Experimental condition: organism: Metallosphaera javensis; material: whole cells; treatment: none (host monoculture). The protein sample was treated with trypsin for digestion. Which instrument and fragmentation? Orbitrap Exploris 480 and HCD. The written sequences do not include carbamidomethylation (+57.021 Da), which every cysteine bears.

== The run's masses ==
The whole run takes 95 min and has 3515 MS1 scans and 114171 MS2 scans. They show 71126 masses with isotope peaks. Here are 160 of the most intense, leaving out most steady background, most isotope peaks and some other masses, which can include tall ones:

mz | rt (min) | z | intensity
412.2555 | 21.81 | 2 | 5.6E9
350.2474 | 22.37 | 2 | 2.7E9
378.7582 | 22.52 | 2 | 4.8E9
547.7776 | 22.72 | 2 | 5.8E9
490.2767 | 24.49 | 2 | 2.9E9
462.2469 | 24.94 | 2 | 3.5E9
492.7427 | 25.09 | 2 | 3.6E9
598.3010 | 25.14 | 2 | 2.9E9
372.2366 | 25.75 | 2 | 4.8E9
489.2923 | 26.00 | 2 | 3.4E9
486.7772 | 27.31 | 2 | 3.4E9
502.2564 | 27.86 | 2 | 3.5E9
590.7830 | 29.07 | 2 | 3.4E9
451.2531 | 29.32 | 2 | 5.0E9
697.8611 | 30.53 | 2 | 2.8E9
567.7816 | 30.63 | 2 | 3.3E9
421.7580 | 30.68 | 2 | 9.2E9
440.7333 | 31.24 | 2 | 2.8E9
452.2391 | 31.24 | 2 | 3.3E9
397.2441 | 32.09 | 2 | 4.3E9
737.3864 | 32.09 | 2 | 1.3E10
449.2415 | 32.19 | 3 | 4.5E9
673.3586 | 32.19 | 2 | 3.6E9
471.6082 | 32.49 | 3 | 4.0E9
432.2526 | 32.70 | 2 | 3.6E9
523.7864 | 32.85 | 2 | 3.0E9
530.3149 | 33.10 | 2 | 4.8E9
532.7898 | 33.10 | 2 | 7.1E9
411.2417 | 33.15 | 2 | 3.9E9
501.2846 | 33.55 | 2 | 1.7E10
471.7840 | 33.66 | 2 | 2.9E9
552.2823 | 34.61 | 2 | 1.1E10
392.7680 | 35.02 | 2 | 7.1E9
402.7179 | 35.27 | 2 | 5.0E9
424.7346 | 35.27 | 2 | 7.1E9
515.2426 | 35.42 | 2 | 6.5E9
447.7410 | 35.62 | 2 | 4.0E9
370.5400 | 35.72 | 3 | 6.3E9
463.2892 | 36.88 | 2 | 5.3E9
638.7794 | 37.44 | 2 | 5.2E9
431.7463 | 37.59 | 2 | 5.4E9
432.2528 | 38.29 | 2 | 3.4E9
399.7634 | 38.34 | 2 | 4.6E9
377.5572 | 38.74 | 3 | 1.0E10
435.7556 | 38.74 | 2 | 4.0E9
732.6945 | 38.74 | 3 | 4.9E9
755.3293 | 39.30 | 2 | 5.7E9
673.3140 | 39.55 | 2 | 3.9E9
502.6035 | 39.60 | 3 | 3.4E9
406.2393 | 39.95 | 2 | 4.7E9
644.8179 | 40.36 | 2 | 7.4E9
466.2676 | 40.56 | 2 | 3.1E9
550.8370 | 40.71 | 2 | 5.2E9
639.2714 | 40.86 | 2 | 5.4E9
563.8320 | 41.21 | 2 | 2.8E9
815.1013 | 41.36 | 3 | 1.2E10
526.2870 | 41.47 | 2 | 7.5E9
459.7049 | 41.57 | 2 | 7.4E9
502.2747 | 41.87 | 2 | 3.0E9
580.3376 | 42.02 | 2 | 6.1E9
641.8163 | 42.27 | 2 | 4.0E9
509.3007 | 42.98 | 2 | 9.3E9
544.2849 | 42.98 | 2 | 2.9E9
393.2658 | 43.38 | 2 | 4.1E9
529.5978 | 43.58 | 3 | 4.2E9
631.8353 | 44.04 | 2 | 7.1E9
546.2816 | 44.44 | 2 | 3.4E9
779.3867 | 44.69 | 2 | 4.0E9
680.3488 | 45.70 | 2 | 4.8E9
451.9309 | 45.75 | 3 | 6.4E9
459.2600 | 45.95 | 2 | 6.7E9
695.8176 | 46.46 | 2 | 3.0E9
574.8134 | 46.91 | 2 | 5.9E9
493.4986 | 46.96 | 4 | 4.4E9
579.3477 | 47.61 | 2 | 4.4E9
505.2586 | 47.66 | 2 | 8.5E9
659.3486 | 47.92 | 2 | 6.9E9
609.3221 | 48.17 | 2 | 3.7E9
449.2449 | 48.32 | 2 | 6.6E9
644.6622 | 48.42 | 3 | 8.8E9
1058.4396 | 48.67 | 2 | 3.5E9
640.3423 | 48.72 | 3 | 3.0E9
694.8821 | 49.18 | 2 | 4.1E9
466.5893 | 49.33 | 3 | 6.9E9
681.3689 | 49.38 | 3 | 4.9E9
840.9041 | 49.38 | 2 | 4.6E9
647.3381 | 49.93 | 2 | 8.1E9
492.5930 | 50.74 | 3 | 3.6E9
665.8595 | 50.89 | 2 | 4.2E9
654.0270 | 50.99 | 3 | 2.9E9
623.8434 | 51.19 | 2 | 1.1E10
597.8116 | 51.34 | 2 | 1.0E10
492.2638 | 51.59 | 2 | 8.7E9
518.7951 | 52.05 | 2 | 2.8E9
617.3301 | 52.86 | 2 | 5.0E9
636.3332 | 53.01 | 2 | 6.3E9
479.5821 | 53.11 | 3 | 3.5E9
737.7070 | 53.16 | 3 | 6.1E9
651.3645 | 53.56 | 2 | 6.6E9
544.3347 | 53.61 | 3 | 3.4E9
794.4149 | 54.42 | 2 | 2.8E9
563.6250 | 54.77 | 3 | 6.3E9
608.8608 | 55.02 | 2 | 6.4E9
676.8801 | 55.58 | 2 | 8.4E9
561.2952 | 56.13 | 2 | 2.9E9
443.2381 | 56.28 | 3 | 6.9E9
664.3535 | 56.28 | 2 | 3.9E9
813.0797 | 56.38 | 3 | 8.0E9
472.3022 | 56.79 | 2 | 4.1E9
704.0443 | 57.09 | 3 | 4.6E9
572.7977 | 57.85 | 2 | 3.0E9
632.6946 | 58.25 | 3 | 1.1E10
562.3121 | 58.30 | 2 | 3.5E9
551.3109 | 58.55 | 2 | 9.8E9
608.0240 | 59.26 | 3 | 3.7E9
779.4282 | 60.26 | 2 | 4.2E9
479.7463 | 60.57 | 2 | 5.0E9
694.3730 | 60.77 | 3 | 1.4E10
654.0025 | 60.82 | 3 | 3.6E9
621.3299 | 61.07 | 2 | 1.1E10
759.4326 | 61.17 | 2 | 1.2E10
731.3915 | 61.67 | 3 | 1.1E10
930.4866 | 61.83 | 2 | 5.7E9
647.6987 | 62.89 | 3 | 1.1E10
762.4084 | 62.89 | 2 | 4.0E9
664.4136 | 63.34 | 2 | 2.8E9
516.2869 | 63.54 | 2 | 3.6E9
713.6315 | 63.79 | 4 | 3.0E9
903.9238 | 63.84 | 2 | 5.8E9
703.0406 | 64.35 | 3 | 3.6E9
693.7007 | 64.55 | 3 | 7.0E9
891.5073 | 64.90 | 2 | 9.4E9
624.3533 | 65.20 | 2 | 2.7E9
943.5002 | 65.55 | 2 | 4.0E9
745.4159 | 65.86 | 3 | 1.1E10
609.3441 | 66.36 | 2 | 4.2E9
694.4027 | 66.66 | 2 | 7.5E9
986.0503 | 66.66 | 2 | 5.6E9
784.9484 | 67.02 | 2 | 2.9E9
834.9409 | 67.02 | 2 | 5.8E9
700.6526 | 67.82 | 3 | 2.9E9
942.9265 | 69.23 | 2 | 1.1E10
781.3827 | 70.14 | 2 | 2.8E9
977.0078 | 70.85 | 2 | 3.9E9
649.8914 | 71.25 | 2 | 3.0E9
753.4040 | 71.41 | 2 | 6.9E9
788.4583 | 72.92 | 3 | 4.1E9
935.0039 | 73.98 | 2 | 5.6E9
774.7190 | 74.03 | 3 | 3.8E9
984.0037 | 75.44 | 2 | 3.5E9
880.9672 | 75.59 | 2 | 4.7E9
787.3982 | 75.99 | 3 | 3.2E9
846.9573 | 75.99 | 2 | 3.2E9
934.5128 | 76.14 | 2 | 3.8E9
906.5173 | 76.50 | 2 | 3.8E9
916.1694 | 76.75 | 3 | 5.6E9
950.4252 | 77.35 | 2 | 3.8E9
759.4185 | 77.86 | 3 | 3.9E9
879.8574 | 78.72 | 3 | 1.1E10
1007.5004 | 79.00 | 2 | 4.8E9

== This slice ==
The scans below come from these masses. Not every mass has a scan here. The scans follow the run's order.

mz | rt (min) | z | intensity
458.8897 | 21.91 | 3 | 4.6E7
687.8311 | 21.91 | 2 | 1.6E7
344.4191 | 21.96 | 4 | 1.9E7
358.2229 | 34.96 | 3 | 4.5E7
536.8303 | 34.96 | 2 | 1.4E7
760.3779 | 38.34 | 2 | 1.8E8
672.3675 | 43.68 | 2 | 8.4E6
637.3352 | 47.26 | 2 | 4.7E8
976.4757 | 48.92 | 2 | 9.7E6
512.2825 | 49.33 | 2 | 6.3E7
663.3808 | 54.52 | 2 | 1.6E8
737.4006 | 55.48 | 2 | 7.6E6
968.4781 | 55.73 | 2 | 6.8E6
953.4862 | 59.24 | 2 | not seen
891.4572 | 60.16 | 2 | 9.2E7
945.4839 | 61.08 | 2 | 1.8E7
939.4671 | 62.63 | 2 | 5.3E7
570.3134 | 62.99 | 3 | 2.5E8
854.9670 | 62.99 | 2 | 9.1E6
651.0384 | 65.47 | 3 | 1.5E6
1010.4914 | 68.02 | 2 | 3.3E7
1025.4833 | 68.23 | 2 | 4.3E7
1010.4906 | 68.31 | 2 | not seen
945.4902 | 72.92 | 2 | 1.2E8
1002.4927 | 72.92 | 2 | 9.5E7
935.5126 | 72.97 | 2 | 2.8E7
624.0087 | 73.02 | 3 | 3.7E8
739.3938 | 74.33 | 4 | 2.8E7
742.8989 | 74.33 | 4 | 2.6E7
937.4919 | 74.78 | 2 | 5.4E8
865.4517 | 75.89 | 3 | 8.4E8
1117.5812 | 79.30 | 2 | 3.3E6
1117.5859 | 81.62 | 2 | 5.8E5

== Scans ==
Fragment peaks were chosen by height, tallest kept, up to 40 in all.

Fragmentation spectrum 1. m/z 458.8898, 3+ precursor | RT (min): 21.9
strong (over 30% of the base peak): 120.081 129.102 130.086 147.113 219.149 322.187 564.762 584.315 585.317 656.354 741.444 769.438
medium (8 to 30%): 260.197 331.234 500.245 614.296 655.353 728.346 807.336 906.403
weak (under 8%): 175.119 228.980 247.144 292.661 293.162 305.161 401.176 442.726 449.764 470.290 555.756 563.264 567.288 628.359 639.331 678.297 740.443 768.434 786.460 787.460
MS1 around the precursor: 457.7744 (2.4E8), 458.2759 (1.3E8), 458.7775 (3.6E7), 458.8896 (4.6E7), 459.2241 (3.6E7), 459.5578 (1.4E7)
Identified fragments:
F immonium	120.081
y1	175.119
a2	219.149
b2	247.144
y2-NH3	305.161
y2	322.187
int EDR	401.176
y7^2+	442.726
y8^2+	500.245
y9-H2O^2+	555.756
y9^2+	564.762
y10^2+	614.296
y6	728.346
Peptide call: FVEDRPGHDFR (confidence 99%)

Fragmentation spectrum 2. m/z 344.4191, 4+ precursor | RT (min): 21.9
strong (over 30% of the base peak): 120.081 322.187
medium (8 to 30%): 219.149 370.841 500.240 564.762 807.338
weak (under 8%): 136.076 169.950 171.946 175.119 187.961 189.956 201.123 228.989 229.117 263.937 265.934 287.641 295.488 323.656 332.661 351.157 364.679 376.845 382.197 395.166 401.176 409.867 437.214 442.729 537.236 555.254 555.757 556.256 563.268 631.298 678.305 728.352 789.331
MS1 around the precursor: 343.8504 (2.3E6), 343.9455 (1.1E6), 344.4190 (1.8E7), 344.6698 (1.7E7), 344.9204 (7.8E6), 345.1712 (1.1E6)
The same neutral mass as scan 1, in a different charge state and at about the same time. The peaks in common include scan 1's y1, y2, y6, y7^2+, y8^2+ and y9^2+.
Identified fragments:
F immonium	120.081
y1	175.119
int VE-CO	201.123
a2	219.149
int VE	229.117
y4^2+	287.641
y7^3+	295.488
y2	322.187
y6^2+	364.679
y9^3+	376.845
int EDR	401.176
y10^3+	409.867
y3	437.214
y7^2+	442.729
y8^2+	500.240
y9-H2O^2+	555.757
y4-H2O	556.256
y9^2+	564.762
y5	631.298
y6	728.352
Peptide call: FVEDRPGHDFR (confidence 99%)

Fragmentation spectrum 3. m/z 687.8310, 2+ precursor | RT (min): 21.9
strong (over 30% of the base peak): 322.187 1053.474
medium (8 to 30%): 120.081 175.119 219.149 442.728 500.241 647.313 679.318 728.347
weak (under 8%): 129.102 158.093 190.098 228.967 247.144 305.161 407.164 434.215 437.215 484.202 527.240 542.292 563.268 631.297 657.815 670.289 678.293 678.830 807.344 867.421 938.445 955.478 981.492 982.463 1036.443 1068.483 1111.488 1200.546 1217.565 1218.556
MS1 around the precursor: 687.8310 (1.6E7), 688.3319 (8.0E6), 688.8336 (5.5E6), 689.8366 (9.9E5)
Same neutral mass as scan 1, at another charge and at about the same time. Recurring here: scan 1's b2, y1, y2, y6, y7^2+ and y8^2+.
Identified fragments:
F immonium	120.081
y1-NH3	158.093
y1	175.119
a2	219.149
b2	247.144
y2-NH3	305.161
y2	322.187
int PGHD	407.164
y7-NH3^2+	434.215
y3	437.215
y7^2+	442.728
y8^2+	500.241
b9^2+	527.240
y5	631.297
b5	647.313
prec-H2O^2+	678.830
prec-NH3^2+	679.318
y6	728.347
y7-NH3	867.421
b8	938.445
b9-NH3	1036.443
b9	1053.474
y9-NH3	1111.488
b10	1200.546
Peptide call: FVEDRPGHDFR (confidence 99%)

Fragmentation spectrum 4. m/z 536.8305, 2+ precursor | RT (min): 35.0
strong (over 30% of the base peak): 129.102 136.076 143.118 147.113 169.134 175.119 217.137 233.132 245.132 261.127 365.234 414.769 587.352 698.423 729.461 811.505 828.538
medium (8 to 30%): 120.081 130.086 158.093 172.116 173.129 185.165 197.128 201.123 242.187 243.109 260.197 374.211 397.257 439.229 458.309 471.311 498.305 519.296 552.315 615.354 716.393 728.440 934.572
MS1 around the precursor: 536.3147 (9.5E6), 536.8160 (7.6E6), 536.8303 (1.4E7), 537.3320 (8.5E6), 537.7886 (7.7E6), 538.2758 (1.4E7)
Identified fragments:
y1-NH3	158.093
y1	175.119
a2	217.137
int LK	242.187
b2	245.132
y7^2+	414.769
y4	458.309
y8^2+	471.311
y5	587.352
b5	615.354
y6-NH3	698.423
b6	728.440
y7-NH3	811.505
y7	828.538
Peptide call: MILKELIGR (confidence 99%)

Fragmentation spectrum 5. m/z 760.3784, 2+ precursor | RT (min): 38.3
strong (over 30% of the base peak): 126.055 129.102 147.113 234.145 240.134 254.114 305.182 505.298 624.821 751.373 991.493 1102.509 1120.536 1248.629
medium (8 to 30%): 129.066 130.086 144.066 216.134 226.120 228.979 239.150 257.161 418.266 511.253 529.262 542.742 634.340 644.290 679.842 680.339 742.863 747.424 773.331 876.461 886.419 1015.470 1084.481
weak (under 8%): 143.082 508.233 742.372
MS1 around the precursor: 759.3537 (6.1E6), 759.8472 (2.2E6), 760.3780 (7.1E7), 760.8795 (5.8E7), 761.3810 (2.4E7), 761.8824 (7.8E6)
Identified fragments: no assignments
Peptide call: not identified

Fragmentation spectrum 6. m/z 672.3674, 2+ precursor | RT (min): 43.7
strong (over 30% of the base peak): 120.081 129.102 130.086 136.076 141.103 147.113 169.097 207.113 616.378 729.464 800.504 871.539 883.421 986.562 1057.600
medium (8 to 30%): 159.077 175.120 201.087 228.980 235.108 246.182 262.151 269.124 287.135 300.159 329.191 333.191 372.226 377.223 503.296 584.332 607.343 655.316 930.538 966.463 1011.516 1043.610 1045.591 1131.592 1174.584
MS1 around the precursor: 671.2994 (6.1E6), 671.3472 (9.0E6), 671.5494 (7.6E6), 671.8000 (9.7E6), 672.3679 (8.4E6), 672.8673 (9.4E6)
Identified fragments:
b2	159.077
y1	175.120
b3-H2O	269.124
b3	287.135
y3	333.191
y5	503.296
y12-H2O^2+	584.332
y6	616.378
y7	729.464
y8	800.504
y9	871.539
y10	986.562
y11	1057.600
Peptide call: ASQADAAILAVSAR (confidence 99%)

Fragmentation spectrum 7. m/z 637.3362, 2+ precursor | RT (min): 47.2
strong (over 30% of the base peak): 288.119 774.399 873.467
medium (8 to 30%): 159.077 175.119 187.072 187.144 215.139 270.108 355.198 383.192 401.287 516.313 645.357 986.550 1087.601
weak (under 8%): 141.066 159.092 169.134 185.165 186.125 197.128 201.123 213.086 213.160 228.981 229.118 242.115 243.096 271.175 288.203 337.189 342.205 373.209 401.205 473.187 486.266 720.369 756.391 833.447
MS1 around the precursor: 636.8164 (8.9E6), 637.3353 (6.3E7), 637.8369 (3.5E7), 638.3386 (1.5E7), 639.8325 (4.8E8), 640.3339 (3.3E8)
Identified fragments:
a2	159.077
y1	175.119
int IV-CO	185.165
b2	187.072
int TI-CO	187.144
int TI-H2O	197.128
int VE-CO	201.123
int IV	213.160
int TI	215.139
int VE	229.118
b3-H2O	270.108
y2-NH3	271.175
b3	288.119
y2	288.203
int IVE	342.205
a4	373.209
b4-H2O	383.192
b4	401.205
y3	401.287
int VEED	473.187
y4	516.313
y5	645.357
y6-H2O	756.391
y6	774.399
y7	873.467
y8	986.550
y9	1087.601
Peptide call: GETIVEEDIIR (confidence 99%)

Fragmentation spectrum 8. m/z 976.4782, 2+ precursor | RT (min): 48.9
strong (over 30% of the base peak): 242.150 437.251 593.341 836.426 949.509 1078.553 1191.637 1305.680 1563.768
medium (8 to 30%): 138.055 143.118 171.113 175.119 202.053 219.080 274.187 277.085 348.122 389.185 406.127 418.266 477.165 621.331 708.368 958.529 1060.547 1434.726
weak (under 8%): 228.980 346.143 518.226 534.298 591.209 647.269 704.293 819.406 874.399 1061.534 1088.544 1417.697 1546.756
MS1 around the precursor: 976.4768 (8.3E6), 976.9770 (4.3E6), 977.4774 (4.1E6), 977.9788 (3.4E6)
Identified fragments:
a2	143.118
b2	171.113
y1	175.119
int AM(+15.99)	219.080
b3	242.150
y2	274.187
int M(+15.99)E	277.085
int AM(+15.99)E	348.122
b4	389.185
int M(+15.99)EE	406.127
y3	437.251
int AM(+15.99)EE	477.165
b5	518.226
y5	593.341
b6	647.269
y6	708.368
y7-NH3	819.406
y7	836.426
b8	874.399
y8	949.509
y9-H2O	1060.547
y9-NH3	1061.534
y9	1078.553
y10	1191.637
y11	1305.680
y12-NH3	1417.697
y12	1434.726
y13	1563.768
Peptide call: AVAM(+15.99)EENIELQDGVYVR (confidence 99%)

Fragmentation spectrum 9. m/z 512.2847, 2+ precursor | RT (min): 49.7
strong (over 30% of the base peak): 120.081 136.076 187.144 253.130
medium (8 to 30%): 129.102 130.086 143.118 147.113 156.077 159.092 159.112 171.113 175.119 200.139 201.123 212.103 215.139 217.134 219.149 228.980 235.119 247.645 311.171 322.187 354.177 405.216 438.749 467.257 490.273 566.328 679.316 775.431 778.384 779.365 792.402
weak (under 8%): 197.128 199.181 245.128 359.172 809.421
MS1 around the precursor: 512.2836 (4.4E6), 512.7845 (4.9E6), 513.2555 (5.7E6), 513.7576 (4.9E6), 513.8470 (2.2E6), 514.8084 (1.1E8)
Identified fragments:
F immonium	120.081
y1	156.077
a2	217.134
y2-H2O	235.119
b2	245.128
y2	253.130
int PNV	311.171
y3	354.177
b3	359.172
y8^2+	438.749
y4	467.257
y5	566.328
Peptide call: FPNVVLTPH (confidence 99%)

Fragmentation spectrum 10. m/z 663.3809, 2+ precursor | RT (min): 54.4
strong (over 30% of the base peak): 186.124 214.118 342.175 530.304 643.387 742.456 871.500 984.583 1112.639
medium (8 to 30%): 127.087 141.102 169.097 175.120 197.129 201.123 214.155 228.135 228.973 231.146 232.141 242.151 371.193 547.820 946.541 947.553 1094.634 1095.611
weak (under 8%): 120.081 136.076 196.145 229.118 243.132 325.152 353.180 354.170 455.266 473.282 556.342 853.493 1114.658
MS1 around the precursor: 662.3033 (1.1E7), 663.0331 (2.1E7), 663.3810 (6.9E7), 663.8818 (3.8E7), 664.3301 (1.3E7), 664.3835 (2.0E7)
Identified fragments:
y1	175.120
a2	186.124
int EV-CO	201.123
b2	214.118
int QI-CO	214.155
int VQ	228.135
int EV	229.118
y2	232.141
int QI	242.151
int IE	243.132
b3-NH3	325.152
b3	342.175
int QIE-H2O	353.180
int QIE	371.193
b4	455.266
y4	473.282
y5	530.304
y10-H2O^2+	547.820
y6	643.387
y7	742.456
y8	871.500
y9	984.583
b10	1094.634
y10-NH3	1095.611
y10	1112.639
Peptide call: NVQIEVLGQIGR (confidence 99%)

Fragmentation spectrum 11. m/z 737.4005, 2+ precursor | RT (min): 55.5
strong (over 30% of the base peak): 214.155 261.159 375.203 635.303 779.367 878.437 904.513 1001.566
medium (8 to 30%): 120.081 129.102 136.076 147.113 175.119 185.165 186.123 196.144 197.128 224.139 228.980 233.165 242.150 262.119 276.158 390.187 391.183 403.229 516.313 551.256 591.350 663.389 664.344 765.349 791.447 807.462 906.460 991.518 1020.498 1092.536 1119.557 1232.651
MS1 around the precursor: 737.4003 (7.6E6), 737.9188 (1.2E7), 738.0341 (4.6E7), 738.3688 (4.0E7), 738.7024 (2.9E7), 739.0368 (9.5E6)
Identified fragments:
F immonium	120.081
y1-H2O	129.102
y1	147.113
a2	214.155
b2-H2O	224.139
b2	242.150
y2	276.158
y3	391.183
y5	635.303
y9	1020.498
y10	1119.557
y11	1232.651
Peptide call: QIIVANVTPFDEK (confidence 98%)
Likely also present: LGEHNIDVLEGNEQFINAAK, 3+, precursor 737.71. Ions: y4 403.229, y5 516.313, b5 551.256, b6 664.344, b7 779.367, b8 878.437, b9 991.518

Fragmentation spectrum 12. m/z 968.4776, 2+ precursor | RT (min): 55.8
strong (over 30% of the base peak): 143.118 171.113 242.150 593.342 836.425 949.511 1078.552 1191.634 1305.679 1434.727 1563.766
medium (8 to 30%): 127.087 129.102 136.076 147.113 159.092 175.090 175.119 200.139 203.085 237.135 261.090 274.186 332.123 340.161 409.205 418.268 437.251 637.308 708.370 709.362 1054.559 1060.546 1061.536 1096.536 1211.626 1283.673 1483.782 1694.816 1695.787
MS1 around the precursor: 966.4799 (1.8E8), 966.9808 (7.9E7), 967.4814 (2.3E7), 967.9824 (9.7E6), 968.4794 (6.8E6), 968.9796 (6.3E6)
Compared with scan 8, the neutral mass is about 16.00 Da lighter. Recurring here: scan 8's y6, y7, y8, y9, y10, y11, y12 and y13.
Identified fragments:
Y immonium	136.076
a2	143.118
b2	171.113
int AM-CO	175.090
y1	175.119
int AM	203.085
b3	242.150
int ME	261.090
y2	274.186
y3	437.251
y5	593.342
y6	708.370
y7	836.425
y8	949.511
y9-H2O	1060.546
y9-NH3	1061.536
y9	1078.552
y10	1191.634
y11	1305.679
y12	1434.727
y13	1563.766
y14	1694.816
Peptide call: AVAMEENIELQDGVYVR (confidence 99%)

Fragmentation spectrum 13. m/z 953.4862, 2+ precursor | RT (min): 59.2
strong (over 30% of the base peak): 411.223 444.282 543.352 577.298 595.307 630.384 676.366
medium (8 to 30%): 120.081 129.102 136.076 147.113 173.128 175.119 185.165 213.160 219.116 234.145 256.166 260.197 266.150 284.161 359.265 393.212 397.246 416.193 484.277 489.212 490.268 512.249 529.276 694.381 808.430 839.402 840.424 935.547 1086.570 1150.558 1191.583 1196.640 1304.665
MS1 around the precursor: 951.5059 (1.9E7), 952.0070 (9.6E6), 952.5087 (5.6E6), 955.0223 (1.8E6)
Identified fragments:
y1-H2O	129.102
y1	147.113
a2	219.116
y2	234.145
int VPLS	397.246
y4	444.282
b4	489.212
y5	543.352
y11	1191.583
y12	1304.665
Peptide call: M(+15.99)VNQLLSEM(+15.99)DGIVPLSK (confidence 90%)

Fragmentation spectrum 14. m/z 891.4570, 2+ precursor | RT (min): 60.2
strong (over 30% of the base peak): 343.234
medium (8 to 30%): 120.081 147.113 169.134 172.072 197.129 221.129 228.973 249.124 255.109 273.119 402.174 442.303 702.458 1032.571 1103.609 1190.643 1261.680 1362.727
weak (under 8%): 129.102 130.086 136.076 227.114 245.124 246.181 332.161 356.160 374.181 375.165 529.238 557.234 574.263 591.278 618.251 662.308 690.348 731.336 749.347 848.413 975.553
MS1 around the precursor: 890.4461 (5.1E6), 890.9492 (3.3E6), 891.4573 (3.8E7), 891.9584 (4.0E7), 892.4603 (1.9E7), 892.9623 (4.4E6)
Identified fragments:
F immonium	120.081
y1-H2O	129.102
y1-NH3	130.086
y1	147.113
int VP-CO	169.134
b2	172.072
int VP	197.129
int TF-CO	221.129
a3	245.124
y2	246.181
int TF	249.124
b3-H2O	255.109
b3	273.119
y3	343.234
b4-H2O	402.174
y4	442.303
b6-H2O	574.263
y6	702.458
y9	975.553
y10	1032.571
y11	1103.609
y12	1190.643
y13	1261.680
y14	1362.727
Peptide call: GNTFTASAGSADFLVPVK (confidence 99%)

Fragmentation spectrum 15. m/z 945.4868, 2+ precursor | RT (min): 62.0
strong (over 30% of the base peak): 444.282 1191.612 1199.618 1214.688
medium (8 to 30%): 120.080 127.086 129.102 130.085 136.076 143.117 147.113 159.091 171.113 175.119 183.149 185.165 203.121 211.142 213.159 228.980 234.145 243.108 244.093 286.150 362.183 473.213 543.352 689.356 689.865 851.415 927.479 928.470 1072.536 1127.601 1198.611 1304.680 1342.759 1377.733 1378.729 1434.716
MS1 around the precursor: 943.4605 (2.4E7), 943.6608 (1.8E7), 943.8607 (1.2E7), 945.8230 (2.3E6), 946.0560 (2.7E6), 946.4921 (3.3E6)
Relative to scan 13, this peptide measures about 16.00 Da lighter. Shared peaks include that scan's y1, y2, y4, y5 and y12. Shifted by that mass: scan 13's b4 to 473.213.
Identified fragments:
y1-H2O	129.102
y1-NH3	130.085
y1	147.113
a2	203.121
y2	234.145
y4	444.282
b4	473.213
y5	543.352
y11-CH4SO	1127.601
y12	1304.680
Peptide call: MVNQLLSEM(+15.99)DGIVPLSK (confidence 90%)

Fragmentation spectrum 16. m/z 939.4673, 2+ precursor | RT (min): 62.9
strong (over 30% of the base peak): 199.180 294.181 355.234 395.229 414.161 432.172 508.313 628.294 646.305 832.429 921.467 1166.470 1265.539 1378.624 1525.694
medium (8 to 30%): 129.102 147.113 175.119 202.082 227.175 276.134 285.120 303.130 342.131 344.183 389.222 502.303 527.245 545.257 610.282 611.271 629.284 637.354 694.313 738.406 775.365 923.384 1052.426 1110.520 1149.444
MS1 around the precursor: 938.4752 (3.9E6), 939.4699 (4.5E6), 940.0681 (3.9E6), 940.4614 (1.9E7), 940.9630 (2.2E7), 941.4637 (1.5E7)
Identified fragments:
y1	175.119
y7	832.429
y9	1110.520
Peptide call: LVPEDTIYDPEVFQGR (confidence 60%)
Likely also present: IIQFLVNENDFNEER, 2+, precursor 940.46. Ions: b2 227.175, b3 355.234, b4 502.303, y5 694.313, y7 923.384, y8 1052.426, y9 1166.470, y10 1265.539, y11 1378.624, y12 1525.694

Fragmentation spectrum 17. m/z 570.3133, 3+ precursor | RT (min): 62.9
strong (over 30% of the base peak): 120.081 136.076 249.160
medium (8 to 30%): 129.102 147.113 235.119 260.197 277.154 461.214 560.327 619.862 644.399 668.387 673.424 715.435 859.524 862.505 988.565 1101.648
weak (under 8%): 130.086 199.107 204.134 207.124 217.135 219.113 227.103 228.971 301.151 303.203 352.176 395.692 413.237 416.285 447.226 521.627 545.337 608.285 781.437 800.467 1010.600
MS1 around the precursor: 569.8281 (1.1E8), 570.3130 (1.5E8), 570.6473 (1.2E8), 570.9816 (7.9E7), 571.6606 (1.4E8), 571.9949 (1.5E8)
Identified fragments:
F immonium	120.081
y1-H2O	129.102
y1-NH3	130.086
y1	147.113
a2	217.135
y2	260.197
int SNV	301.151
b6-H2O^2+	352.176
int PEPH	461.214
b5	608.285
y11^2+	619.862
y12^2+	668.387
y6	673.424
y14^2+	781.437
y8	859.524
y9	988.565
y10	1101.648
Peptide call: FPEPHIESVLSNVIK (confidence 99%)
Likely also present: YLFAVELVGK, 2+, precursor 569.83. Ions: y2 204.134, b2 277.154, y3 303.203, y4 416.285, y6 644.399, y7 715.435, y8 862.505

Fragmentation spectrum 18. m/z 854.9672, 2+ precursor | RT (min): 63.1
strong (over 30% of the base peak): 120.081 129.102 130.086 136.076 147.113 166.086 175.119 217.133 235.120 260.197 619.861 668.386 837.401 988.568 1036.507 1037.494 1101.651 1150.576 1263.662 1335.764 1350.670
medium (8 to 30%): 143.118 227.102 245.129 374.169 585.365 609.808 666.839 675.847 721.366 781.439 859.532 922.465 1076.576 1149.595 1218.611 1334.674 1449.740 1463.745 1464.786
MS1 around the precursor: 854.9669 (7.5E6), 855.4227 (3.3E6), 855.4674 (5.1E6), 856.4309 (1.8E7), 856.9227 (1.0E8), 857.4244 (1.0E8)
Same neutral mass as scan 17, at another charge and at about the same time. Recurring here: scan 17's y1, y2, y8, y9, y10, y11^2+, y12^2+ and y14^2+.
Identified fragments:
F immonium	120.081
y1-H2O	129.102
y1-NH3	130.086
y1	147.113
a2	217.133
int PE	227.102
int PH	235.120
b2	245.129
y2	260.197
b3	374.169
b11-H2O^2+	609.808
y11^2+	619.861
b12-H2O^2+	666.839
y12^2+	668.386
b6	721.366
y14^2+	781.439
y8	859.532
y9	988.568
b9	1036.507
y10	1101.651
b10	1149.595
b11-H2O	1218.611
y12	1335.764
b12	1350.670
b13	1449.740
Peptide call: FPEPHIESVLSNVIK (confidence 99%)
Likely also present: VM(+15.99)EALLDLEETQFR, 2+, precursor 855.42. Ions: y1 175.119, y7 922.465, y8 1037.494, y9 1150.576, y10 1263.662, y12 1463.745

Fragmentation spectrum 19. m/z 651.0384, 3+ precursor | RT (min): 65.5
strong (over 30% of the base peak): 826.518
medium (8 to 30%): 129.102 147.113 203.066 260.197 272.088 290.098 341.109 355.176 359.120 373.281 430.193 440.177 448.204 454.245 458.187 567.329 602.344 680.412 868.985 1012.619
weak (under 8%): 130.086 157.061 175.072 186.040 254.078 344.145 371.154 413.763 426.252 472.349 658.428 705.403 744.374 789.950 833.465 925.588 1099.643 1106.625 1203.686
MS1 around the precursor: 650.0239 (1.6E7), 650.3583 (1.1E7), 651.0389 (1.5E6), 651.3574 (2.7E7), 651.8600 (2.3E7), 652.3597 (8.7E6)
Identified fragments:
y14^2+	789.950
y15^2+	833.465
y16^2+	868.985
Peptide call: ITASGIVQGVGFRPFVFR (confidence 60%)

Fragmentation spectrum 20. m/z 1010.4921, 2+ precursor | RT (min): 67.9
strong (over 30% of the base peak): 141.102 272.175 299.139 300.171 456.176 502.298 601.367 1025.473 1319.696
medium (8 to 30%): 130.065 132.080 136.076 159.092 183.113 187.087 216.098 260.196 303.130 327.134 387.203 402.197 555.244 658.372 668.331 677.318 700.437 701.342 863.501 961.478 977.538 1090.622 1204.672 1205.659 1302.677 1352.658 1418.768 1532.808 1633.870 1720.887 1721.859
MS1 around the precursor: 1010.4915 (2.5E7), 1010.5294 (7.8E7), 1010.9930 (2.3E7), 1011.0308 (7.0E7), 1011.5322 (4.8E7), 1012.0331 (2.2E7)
Identified fragments:
Y immonium	136.076
a2	299.139
b2	327.134
b3	456.176
b4	555.244
b5	668.331
y6	677.318
y9-CH4SO	961.478
y9	1025.473
y12	1352.658
Peptide call: YYEVILVDPHNPVIM(+15.99)SD (confidence 70%)

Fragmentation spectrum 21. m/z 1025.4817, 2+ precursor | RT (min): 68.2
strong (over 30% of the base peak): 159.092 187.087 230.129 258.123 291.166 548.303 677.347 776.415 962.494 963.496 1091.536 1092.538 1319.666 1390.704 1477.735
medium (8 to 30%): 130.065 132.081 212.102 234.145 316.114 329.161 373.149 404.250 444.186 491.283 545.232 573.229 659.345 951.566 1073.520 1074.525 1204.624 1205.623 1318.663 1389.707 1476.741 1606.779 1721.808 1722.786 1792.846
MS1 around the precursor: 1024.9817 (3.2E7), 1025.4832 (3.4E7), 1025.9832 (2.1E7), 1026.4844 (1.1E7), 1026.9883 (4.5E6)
Identified fragments:
W immonium	159.092
a2	230.129
y2	234.145
b2	258.123
y3	291.166
int ADE	316.114
b3	329.161
int WAD	373.149
y4	404.250
b4	444.186
y5	491.283
a5	545.232
y6	548.303
b5	573.229
y7	677.347
y8	776.415
y9	962.494
y9 iso1	963.496
y10-H2O	1073.520
y10-H2O iso1	1074.525
y10	1091.536
y10 iso1	1092.538
y11	1204.624
y11 iso1	1205.623
y12	1318.663
y12 iso1	1319.666
y13	1389.707
y13 iso1	1390.704
y14	1476.741
y14 iso1	1477.735
Peptide call: AWADESANIEWVEGSLGSK isolated at M+1 (confidence 99%)

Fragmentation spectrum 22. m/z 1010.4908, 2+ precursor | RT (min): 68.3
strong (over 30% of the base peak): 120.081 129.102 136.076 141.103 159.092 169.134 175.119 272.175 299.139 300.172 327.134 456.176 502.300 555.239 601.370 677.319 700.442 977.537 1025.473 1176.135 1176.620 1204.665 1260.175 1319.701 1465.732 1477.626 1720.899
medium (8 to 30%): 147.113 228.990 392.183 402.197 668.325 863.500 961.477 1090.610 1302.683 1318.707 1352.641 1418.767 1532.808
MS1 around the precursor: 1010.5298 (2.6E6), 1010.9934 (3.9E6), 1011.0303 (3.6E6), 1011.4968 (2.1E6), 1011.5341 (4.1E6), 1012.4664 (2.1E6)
Identified fragments:
Y immonium	136.076
a2	299.139
b2	327.134
int YEV	392.183
b3	456.176
b4	555.239
b5	668.325
y6	677.319
y9-CH4SO	961.477
y9	1025.473
y12	1352.641
y13	1465.732
Peptide call: YYEVILVDPHNPVIM(+15.99)SD (confidence 80%)

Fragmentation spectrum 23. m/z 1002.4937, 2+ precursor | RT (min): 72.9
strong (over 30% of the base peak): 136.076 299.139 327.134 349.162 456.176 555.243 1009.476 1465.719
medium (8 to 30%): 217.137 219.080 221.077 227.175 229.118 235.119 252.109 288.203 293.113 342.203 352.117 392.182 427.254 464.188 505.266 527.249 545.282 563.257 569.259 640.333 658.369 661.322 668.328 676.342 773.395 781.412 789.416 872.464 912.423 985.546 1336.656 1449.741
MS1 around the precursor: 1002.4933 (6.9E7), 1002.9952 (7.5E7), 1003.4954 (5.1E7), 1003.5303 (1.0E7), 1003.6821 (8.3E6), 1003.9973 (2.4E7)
Identified fragments:
Y immonium	136.076
int MS	219.080
y2	221.077
int IL	227.175
int EV	229.118
int PH	235.119
int HN	252.109
int YE	293.113
a2	299.139
b2	327.134
int EVI	342.203
int PHN	349.162
y3	352.117
int YEV	392.182
b3	456.176
int DPHN	464.188
int YEVI	505.266
a4	527.249
int PHNPV	545.282
b4	555.243
a5	640.333
int PHNPVI	658.369
y6	661.322
b5	668.328
b6	781.412
y8	912.423
y9	1009.476
y12	1336.656
y13	1449.741
Peptide call: YYEVILVDPHNPVIMSD (confidence 99%)

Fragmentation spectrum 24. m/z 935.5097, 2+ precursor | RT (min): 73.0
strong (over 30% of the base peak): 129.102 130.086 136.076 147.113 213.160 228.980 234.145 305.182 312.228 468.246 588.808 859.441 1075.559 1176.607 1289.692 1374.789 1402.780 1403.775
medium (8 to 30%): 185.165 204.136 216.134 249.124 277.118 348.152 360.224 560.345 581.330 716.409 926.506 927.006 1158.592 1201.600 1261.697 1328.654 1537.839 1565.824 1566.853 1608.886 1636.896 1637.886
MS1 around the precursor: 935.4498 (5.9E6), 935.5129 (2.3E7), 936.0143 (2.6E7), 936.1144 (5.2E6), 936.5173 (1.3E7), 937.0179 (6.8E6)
Identified fragments:
y1-H2O	129.102
y1-NH3	130.086
Y immonium	136.076
y1	147.113
y2-H2O	216.134
y2	234.145
a2	249.124
b2	277.118
y3	305.182
b3	348.152
y4	468.246
y5	581.330
b10^2+	588.808
b6	716.409
prec-H2O^2+	926.506
prec-NH3^2+	927.006
b9	1075.559
b10-H2O	1158.592
b10	1176.607
a11	1261.697
b11	1289.692
b12	1402.780
b12 iso1	1403.775
Peptide call: EFAVLRPFDTLLYASK (confidence 99%)
Likely also present: VLVVMGNYDGYVSIGVGK, 2+, precursor 935.49. Ions: y2 204.136, b2 213.160, b3 312.228, y4 360.224, y6 560.345, y13 1328.654

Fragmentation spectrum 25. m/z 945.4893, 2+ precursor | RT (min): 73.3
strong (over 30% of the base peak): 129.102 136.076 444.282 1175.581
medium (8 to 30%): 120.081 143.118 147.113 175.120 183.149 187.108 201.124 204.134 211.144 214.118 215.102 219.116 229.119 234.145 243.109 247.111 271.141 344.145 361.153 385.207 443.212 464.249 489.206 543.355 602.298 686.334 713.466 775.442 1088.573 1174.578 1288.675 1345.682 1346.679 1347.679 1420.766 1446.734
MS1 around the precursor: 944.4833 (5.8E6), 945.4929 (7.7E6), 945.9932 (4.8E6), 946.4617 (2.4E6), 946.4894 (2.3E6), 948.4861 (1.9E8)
The same precursor as scan 15, but 11 min later. A modification may sit on another residue here, which would move the fragments between the two sites. Recurring here: scan 15's y1, y2, y4 and y5.
Identified fragments:
y1-H2O	129.102
y1	147.113
int PL-CO	183.149
int LS	201.124
int PL	211.144
int VN	214.118
a2	219.116
y2	234.145
int NQ	243.109
b2	247.111
b3	361.153
int DGIV	385.207
y4	444.282
b4	489.206
y5	543.355
b5	602.298
y7	713.466
y10	1088.573
y11	1175.581
y12	1288.675
Peptide call: M(+15.99)VNQLLSEMDGIVPLSK (confidence 99%)

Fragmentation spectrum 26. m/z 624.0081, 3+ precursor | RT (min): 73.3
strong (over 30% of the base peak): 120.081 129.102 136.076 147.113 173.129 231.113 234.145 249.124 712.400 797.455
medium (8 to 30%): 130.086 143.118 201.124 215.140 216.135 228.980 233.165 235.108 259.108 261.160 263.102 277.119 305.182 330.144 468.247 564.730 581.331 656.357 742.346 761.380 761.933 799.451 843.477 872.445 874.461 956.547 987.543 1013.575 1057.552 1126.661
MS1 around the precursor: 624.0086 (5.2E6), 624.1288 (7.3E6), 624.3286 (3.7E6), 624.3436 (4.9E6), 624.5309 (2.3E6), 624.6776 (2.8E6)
The same neutral mass as scan 24, in a different charge state and at about the same time. The peaks in common include scan 24's b2, y1, y2, y3, y4 and y5.
Identified fragments:
F immonium	120.081
y1-H2O	129.102
y1-NH3	130.086
Y immonium	136.076
y1	147.113
int TL	215.140
y2-H2O	216.135
y2	234.145
int YA	235.108
a2	249.124
b2-H2O	259.108
int FD	263.102
b2	277.119
y3	305.182
b3-H2O	330.144
y4	468.247
y5	581.331
y12^2+	712.400
y13^2+	761.933
y14^2+	797.455
y9	1057.552
Peptide call: EFAVLRPFDTLLYASK (confidence 99%)

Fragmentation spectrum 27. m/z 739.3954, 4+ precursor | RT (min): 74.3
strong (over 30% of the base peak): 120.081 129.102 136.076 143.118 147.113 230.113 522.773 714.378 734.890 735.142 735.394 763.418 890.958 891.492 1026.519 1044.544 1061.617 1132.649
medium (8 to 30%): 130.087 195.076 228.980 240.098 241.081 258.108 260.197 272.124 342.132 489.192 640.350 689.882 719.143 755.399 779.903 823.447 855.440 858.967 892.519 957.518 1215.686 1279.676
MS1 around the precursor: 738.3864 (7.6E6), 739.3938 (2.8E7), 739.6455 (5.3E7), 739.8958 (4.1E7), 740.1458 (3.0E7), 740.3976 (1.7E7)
Identified fragments:
F immonium	120.081
y1-H2O	129.102
y1-NH3	130.087
y1	147.113
a2	230.113
b2-H2O	240.098
b2-NH3	241.081
b2	258.108
y2	260.197
int AAE	272.124
b3-NH3	342.132
b4-NH3	489.192
b9-NH3^2+	522.773
y11^2+	640.350
y12^2+	689.882
b13-H2O^2+	714.378
prec-H2O^4+	734.890
prec-NH3^4+	735.142
prec-NH3^4+ iso1	735.394
y13^2+	755.399
y6	763.418
b14-H2O^2+	779.903
y15^2+	855.440
y16^2+	890.958
b9-NH3	1044.544
y9	1061.617
y11	1279.676
Peptide call: QETFVKINTIAAEMVMSGIKPMFQLK (confidence 90%)

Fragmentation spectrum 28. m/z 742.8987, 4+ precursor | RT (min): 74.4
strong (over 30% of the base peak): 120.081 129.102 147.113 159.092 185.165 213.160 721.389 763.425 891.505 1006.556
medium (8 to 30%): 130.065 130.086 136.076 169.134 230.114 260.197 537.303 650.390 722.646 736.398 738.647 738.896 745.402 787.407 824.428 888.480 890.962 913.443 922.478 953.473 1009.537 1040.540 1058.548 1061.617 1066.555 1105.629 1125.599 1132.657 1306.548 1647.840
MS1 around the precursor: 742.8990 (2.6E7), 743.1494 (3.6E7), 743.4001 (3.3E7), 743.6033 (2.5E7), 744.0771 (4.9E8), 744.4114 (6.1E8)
Identified fragments:
F immonium	120.081
y1-H2O	129.102
y1-NH3	130.086
y1	147.113
a2	230.114
y2	260.197
b13-H2O^2+	721.389
prec-NH3^4+	738.647
prec-NH3^4+ iso1	738.896
y6	763.425
b14-NH3^2+	787.407
y16^2+	890.962
y7	891.505
b9-NH3	1058.548
y9	1061.617
Peptide call: QETFVK(+14.02)INTIAAEMVMSGIKPMFQLK (confidence 25%) / QE(+14.02)TFVKINTIAAEMVMSGIKPMFQLK (confidence 10%)

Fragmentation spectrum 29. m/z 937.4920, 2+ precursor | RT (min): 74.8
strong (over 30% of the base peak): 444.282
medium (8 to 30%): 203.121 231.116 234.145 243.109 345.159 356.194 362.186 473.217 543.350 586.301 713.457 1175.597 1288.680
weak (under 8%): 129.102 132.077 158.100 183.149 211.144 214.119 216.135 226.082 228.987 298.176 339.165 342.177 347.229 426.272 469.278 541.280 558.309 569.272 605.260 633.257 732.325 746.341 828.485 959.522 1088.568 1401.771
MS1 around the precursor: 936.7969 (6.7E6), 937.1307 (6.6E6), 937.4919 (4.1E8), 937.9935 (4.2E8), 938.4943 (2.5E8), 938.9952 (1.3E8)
Against scan 15, this peptide measures about 15.99 Da lighter. Recurring here: scan 15's b4, y2, y4 and y5. Moved by the same mass: that scan's y12 to 1288.680.
Identified fragments:
y1-H2O	129.102
int PL-CO	183.149
a2	203.121
int PL	211.144
int VN	214.119
y2-H2O	216.135
b2	231.116
y2	234.145
int NQ	243.109
int PLS	298.176
int VNQ	342.177
b3	345.159
y3	347.229
int NQL	356.194
y4-H2O	426.272
y4	444.282
int NQLL	469.278
b4	473.217
y5	543.350
a5	558.309
b5-NH3	569.272
b5	586.301
y7	713.457
y8	828.485
y9	959.522
y10	1088.568
y11	1175.597
y12	1288.680
y13	1401.771
Peptide call: MVNQLLSEMDGIVPLSK (confidence 99%)

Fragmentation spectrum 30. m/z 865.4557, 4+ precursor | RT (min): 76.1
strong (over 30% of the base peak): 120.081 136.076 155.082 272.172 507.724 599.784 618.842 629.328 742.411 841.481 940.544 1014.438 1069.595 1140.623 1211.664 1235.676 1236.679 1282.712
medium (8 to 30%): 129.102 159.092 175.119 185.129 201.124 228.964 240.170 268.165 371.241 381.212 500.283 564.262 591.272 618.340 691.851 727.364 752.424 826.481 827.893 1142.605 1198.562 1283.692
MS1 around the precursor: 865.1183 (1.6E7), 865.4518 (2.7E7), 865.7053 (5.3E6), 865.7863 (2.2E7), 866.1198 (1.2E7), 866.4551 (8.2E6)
Identified fragments: no assignments
Peptide call: unidentified

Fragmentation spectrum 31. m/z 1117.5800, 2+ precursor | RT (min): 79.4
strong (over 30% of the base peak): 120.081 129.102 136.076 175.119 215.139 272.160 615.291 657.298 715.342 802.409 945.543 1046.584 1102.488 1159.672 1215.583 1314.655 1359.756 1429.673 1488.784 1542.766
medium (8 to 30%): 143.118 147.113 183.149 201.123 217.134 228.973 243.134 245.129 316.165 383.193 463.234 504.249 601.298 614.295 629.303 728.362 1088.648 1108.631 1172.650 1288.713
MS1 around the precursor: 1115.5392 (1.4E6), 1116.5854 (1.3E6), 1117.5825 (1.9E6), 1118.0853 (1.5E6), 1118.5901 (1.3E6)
Identified fragments:
F immonium	120.081
y1-H2O	129.102
y1	147.113
a2	215.139
b2	243.134
int LEFN	504.249
int PDFQL	601.298
b6-H2O	728.362
y8	945.543
y9	1046.584
y10	1159.672
y11	1288.713
y12	1359.756
y13	1488.784
Peptide call: ELEFNLEAEITPDFQLVVK (confidence 90%)

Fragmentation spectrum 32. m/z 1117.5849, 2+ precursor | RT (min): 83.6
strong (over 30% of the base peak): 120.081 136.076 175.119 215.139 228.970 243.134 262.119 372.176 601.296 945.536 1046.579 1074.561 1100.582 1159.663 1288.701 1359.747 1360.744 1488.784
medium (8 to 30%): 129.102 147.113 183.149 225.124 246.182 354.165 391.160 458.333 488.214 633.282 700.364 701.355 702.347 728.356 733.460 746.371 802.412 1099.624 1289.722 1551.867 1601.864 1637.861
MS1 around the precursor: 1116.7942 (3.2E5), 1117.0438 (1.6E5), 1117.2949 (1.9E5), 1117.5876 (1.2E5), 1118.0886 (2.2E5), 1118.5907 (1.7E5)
Same precursor as scan 31, but 4 min later. Shared peaks include that scan's b2, y1, y8, y9, y10, y11, y12 and y13.
Identified fragments:
F immonium	120.081
y1-H2O	129.102
y1	147.113
a2	215.139
b2-H2O	225.124
b2	243.134
y2	246.182
int FN	262.119
b3-H2O	354.165
b3	372.176
int EFN	391.160
y4	458.333
int PDFQ	488.214
int PDFQL	601.296
b5	633.282
int PDFQLV	700.364
b6-H2O	728.356
y6	733.460
b6	746.371
y8	945.536
y9	1046.579
y10	1159.663
y11	1288.701
y12	1359.747
y12 iso1	1360.744
y13	1488.784
y14	1601.864
Peptide call: ELEFNLEAEITPDFQLVVK (confidence 99%)

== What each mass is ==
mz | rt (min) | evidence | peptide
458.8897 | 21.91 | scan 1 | FVEDRPGHDFR
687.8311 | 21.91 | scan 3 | FVEDRPGHDFR
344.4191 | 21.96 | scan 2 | FVEDRPGHDFR
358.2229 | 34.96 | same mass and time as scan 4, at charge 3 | MILKELIGR
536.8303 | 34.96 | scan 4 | MILKELIGR
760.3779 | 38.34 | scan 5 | unknown
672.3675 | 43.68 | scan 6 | ASQADAAILAVSAR
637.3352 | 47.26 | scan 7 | GETIVEEDIIR
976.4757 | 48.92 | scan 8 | AVAM(+15.99)EENIELQDGVYVR
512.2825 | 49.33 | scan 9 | FPNVVLTPH
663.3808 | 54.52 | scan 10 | NVQIEVLGQIGR
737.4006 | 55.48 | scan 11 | QIIVANVTPFDEK
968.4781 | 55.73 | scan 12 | AVAMEENIELQDGVYVR
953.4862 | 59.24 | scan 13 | M(+15.99)VNQLLSEM(+15.99)DGIVPLSK
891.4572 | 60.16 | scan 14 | GNTFTASAGSADFLVPVK
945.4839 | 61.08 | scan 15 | MVNQLLSEM(+15.99)DGIVPLSK
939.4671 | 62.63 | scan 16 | LVPEDTIYDPEVFQGR (uncertain)
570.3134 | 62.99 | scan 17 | FPEPHIESVLSNVIK
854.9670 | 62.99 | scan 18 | FPEPHIESVLSNVIK
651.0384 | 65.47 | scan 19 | ITASGIVQGVGFRPFVFR (uncertain)
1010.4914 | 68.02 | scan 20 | YYEVILVDPHNPVIM(+15.99)SD (uncertain)
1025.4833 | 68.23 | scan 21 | AWADESANIEWVEGSLGSK isolated at M+1
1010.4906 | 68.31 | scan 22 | YYEVILVDPHNPVIM(+15.99)SD (uncertain)
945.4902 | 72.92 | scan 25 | M(+15.99)VNQLLSEMDGIVPLSK
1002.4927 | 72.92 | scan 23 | YYEVILVDPHNPVIMSD
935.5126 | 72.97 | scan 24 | EFAVLRPFDTLLYASK
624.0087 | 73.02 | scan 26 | EFAVLRPFDTLLYASK
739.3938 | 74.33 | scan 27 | QETFVKINTIAAEMVMSGIKPMFQLK
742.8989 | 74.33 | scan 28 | QETFVK(+14.02)INTIAAEMVMSGIKPMFQLK (only a guess)
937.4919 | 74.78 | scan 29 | MVNQLLSEMDGIVPLSK
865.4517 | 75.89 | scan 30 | unknown
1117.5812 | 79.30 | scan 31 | ELEFNLEAEITPDFQLVVK
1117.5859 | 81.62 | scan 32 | ELEFNLEAEITPDFQLVVK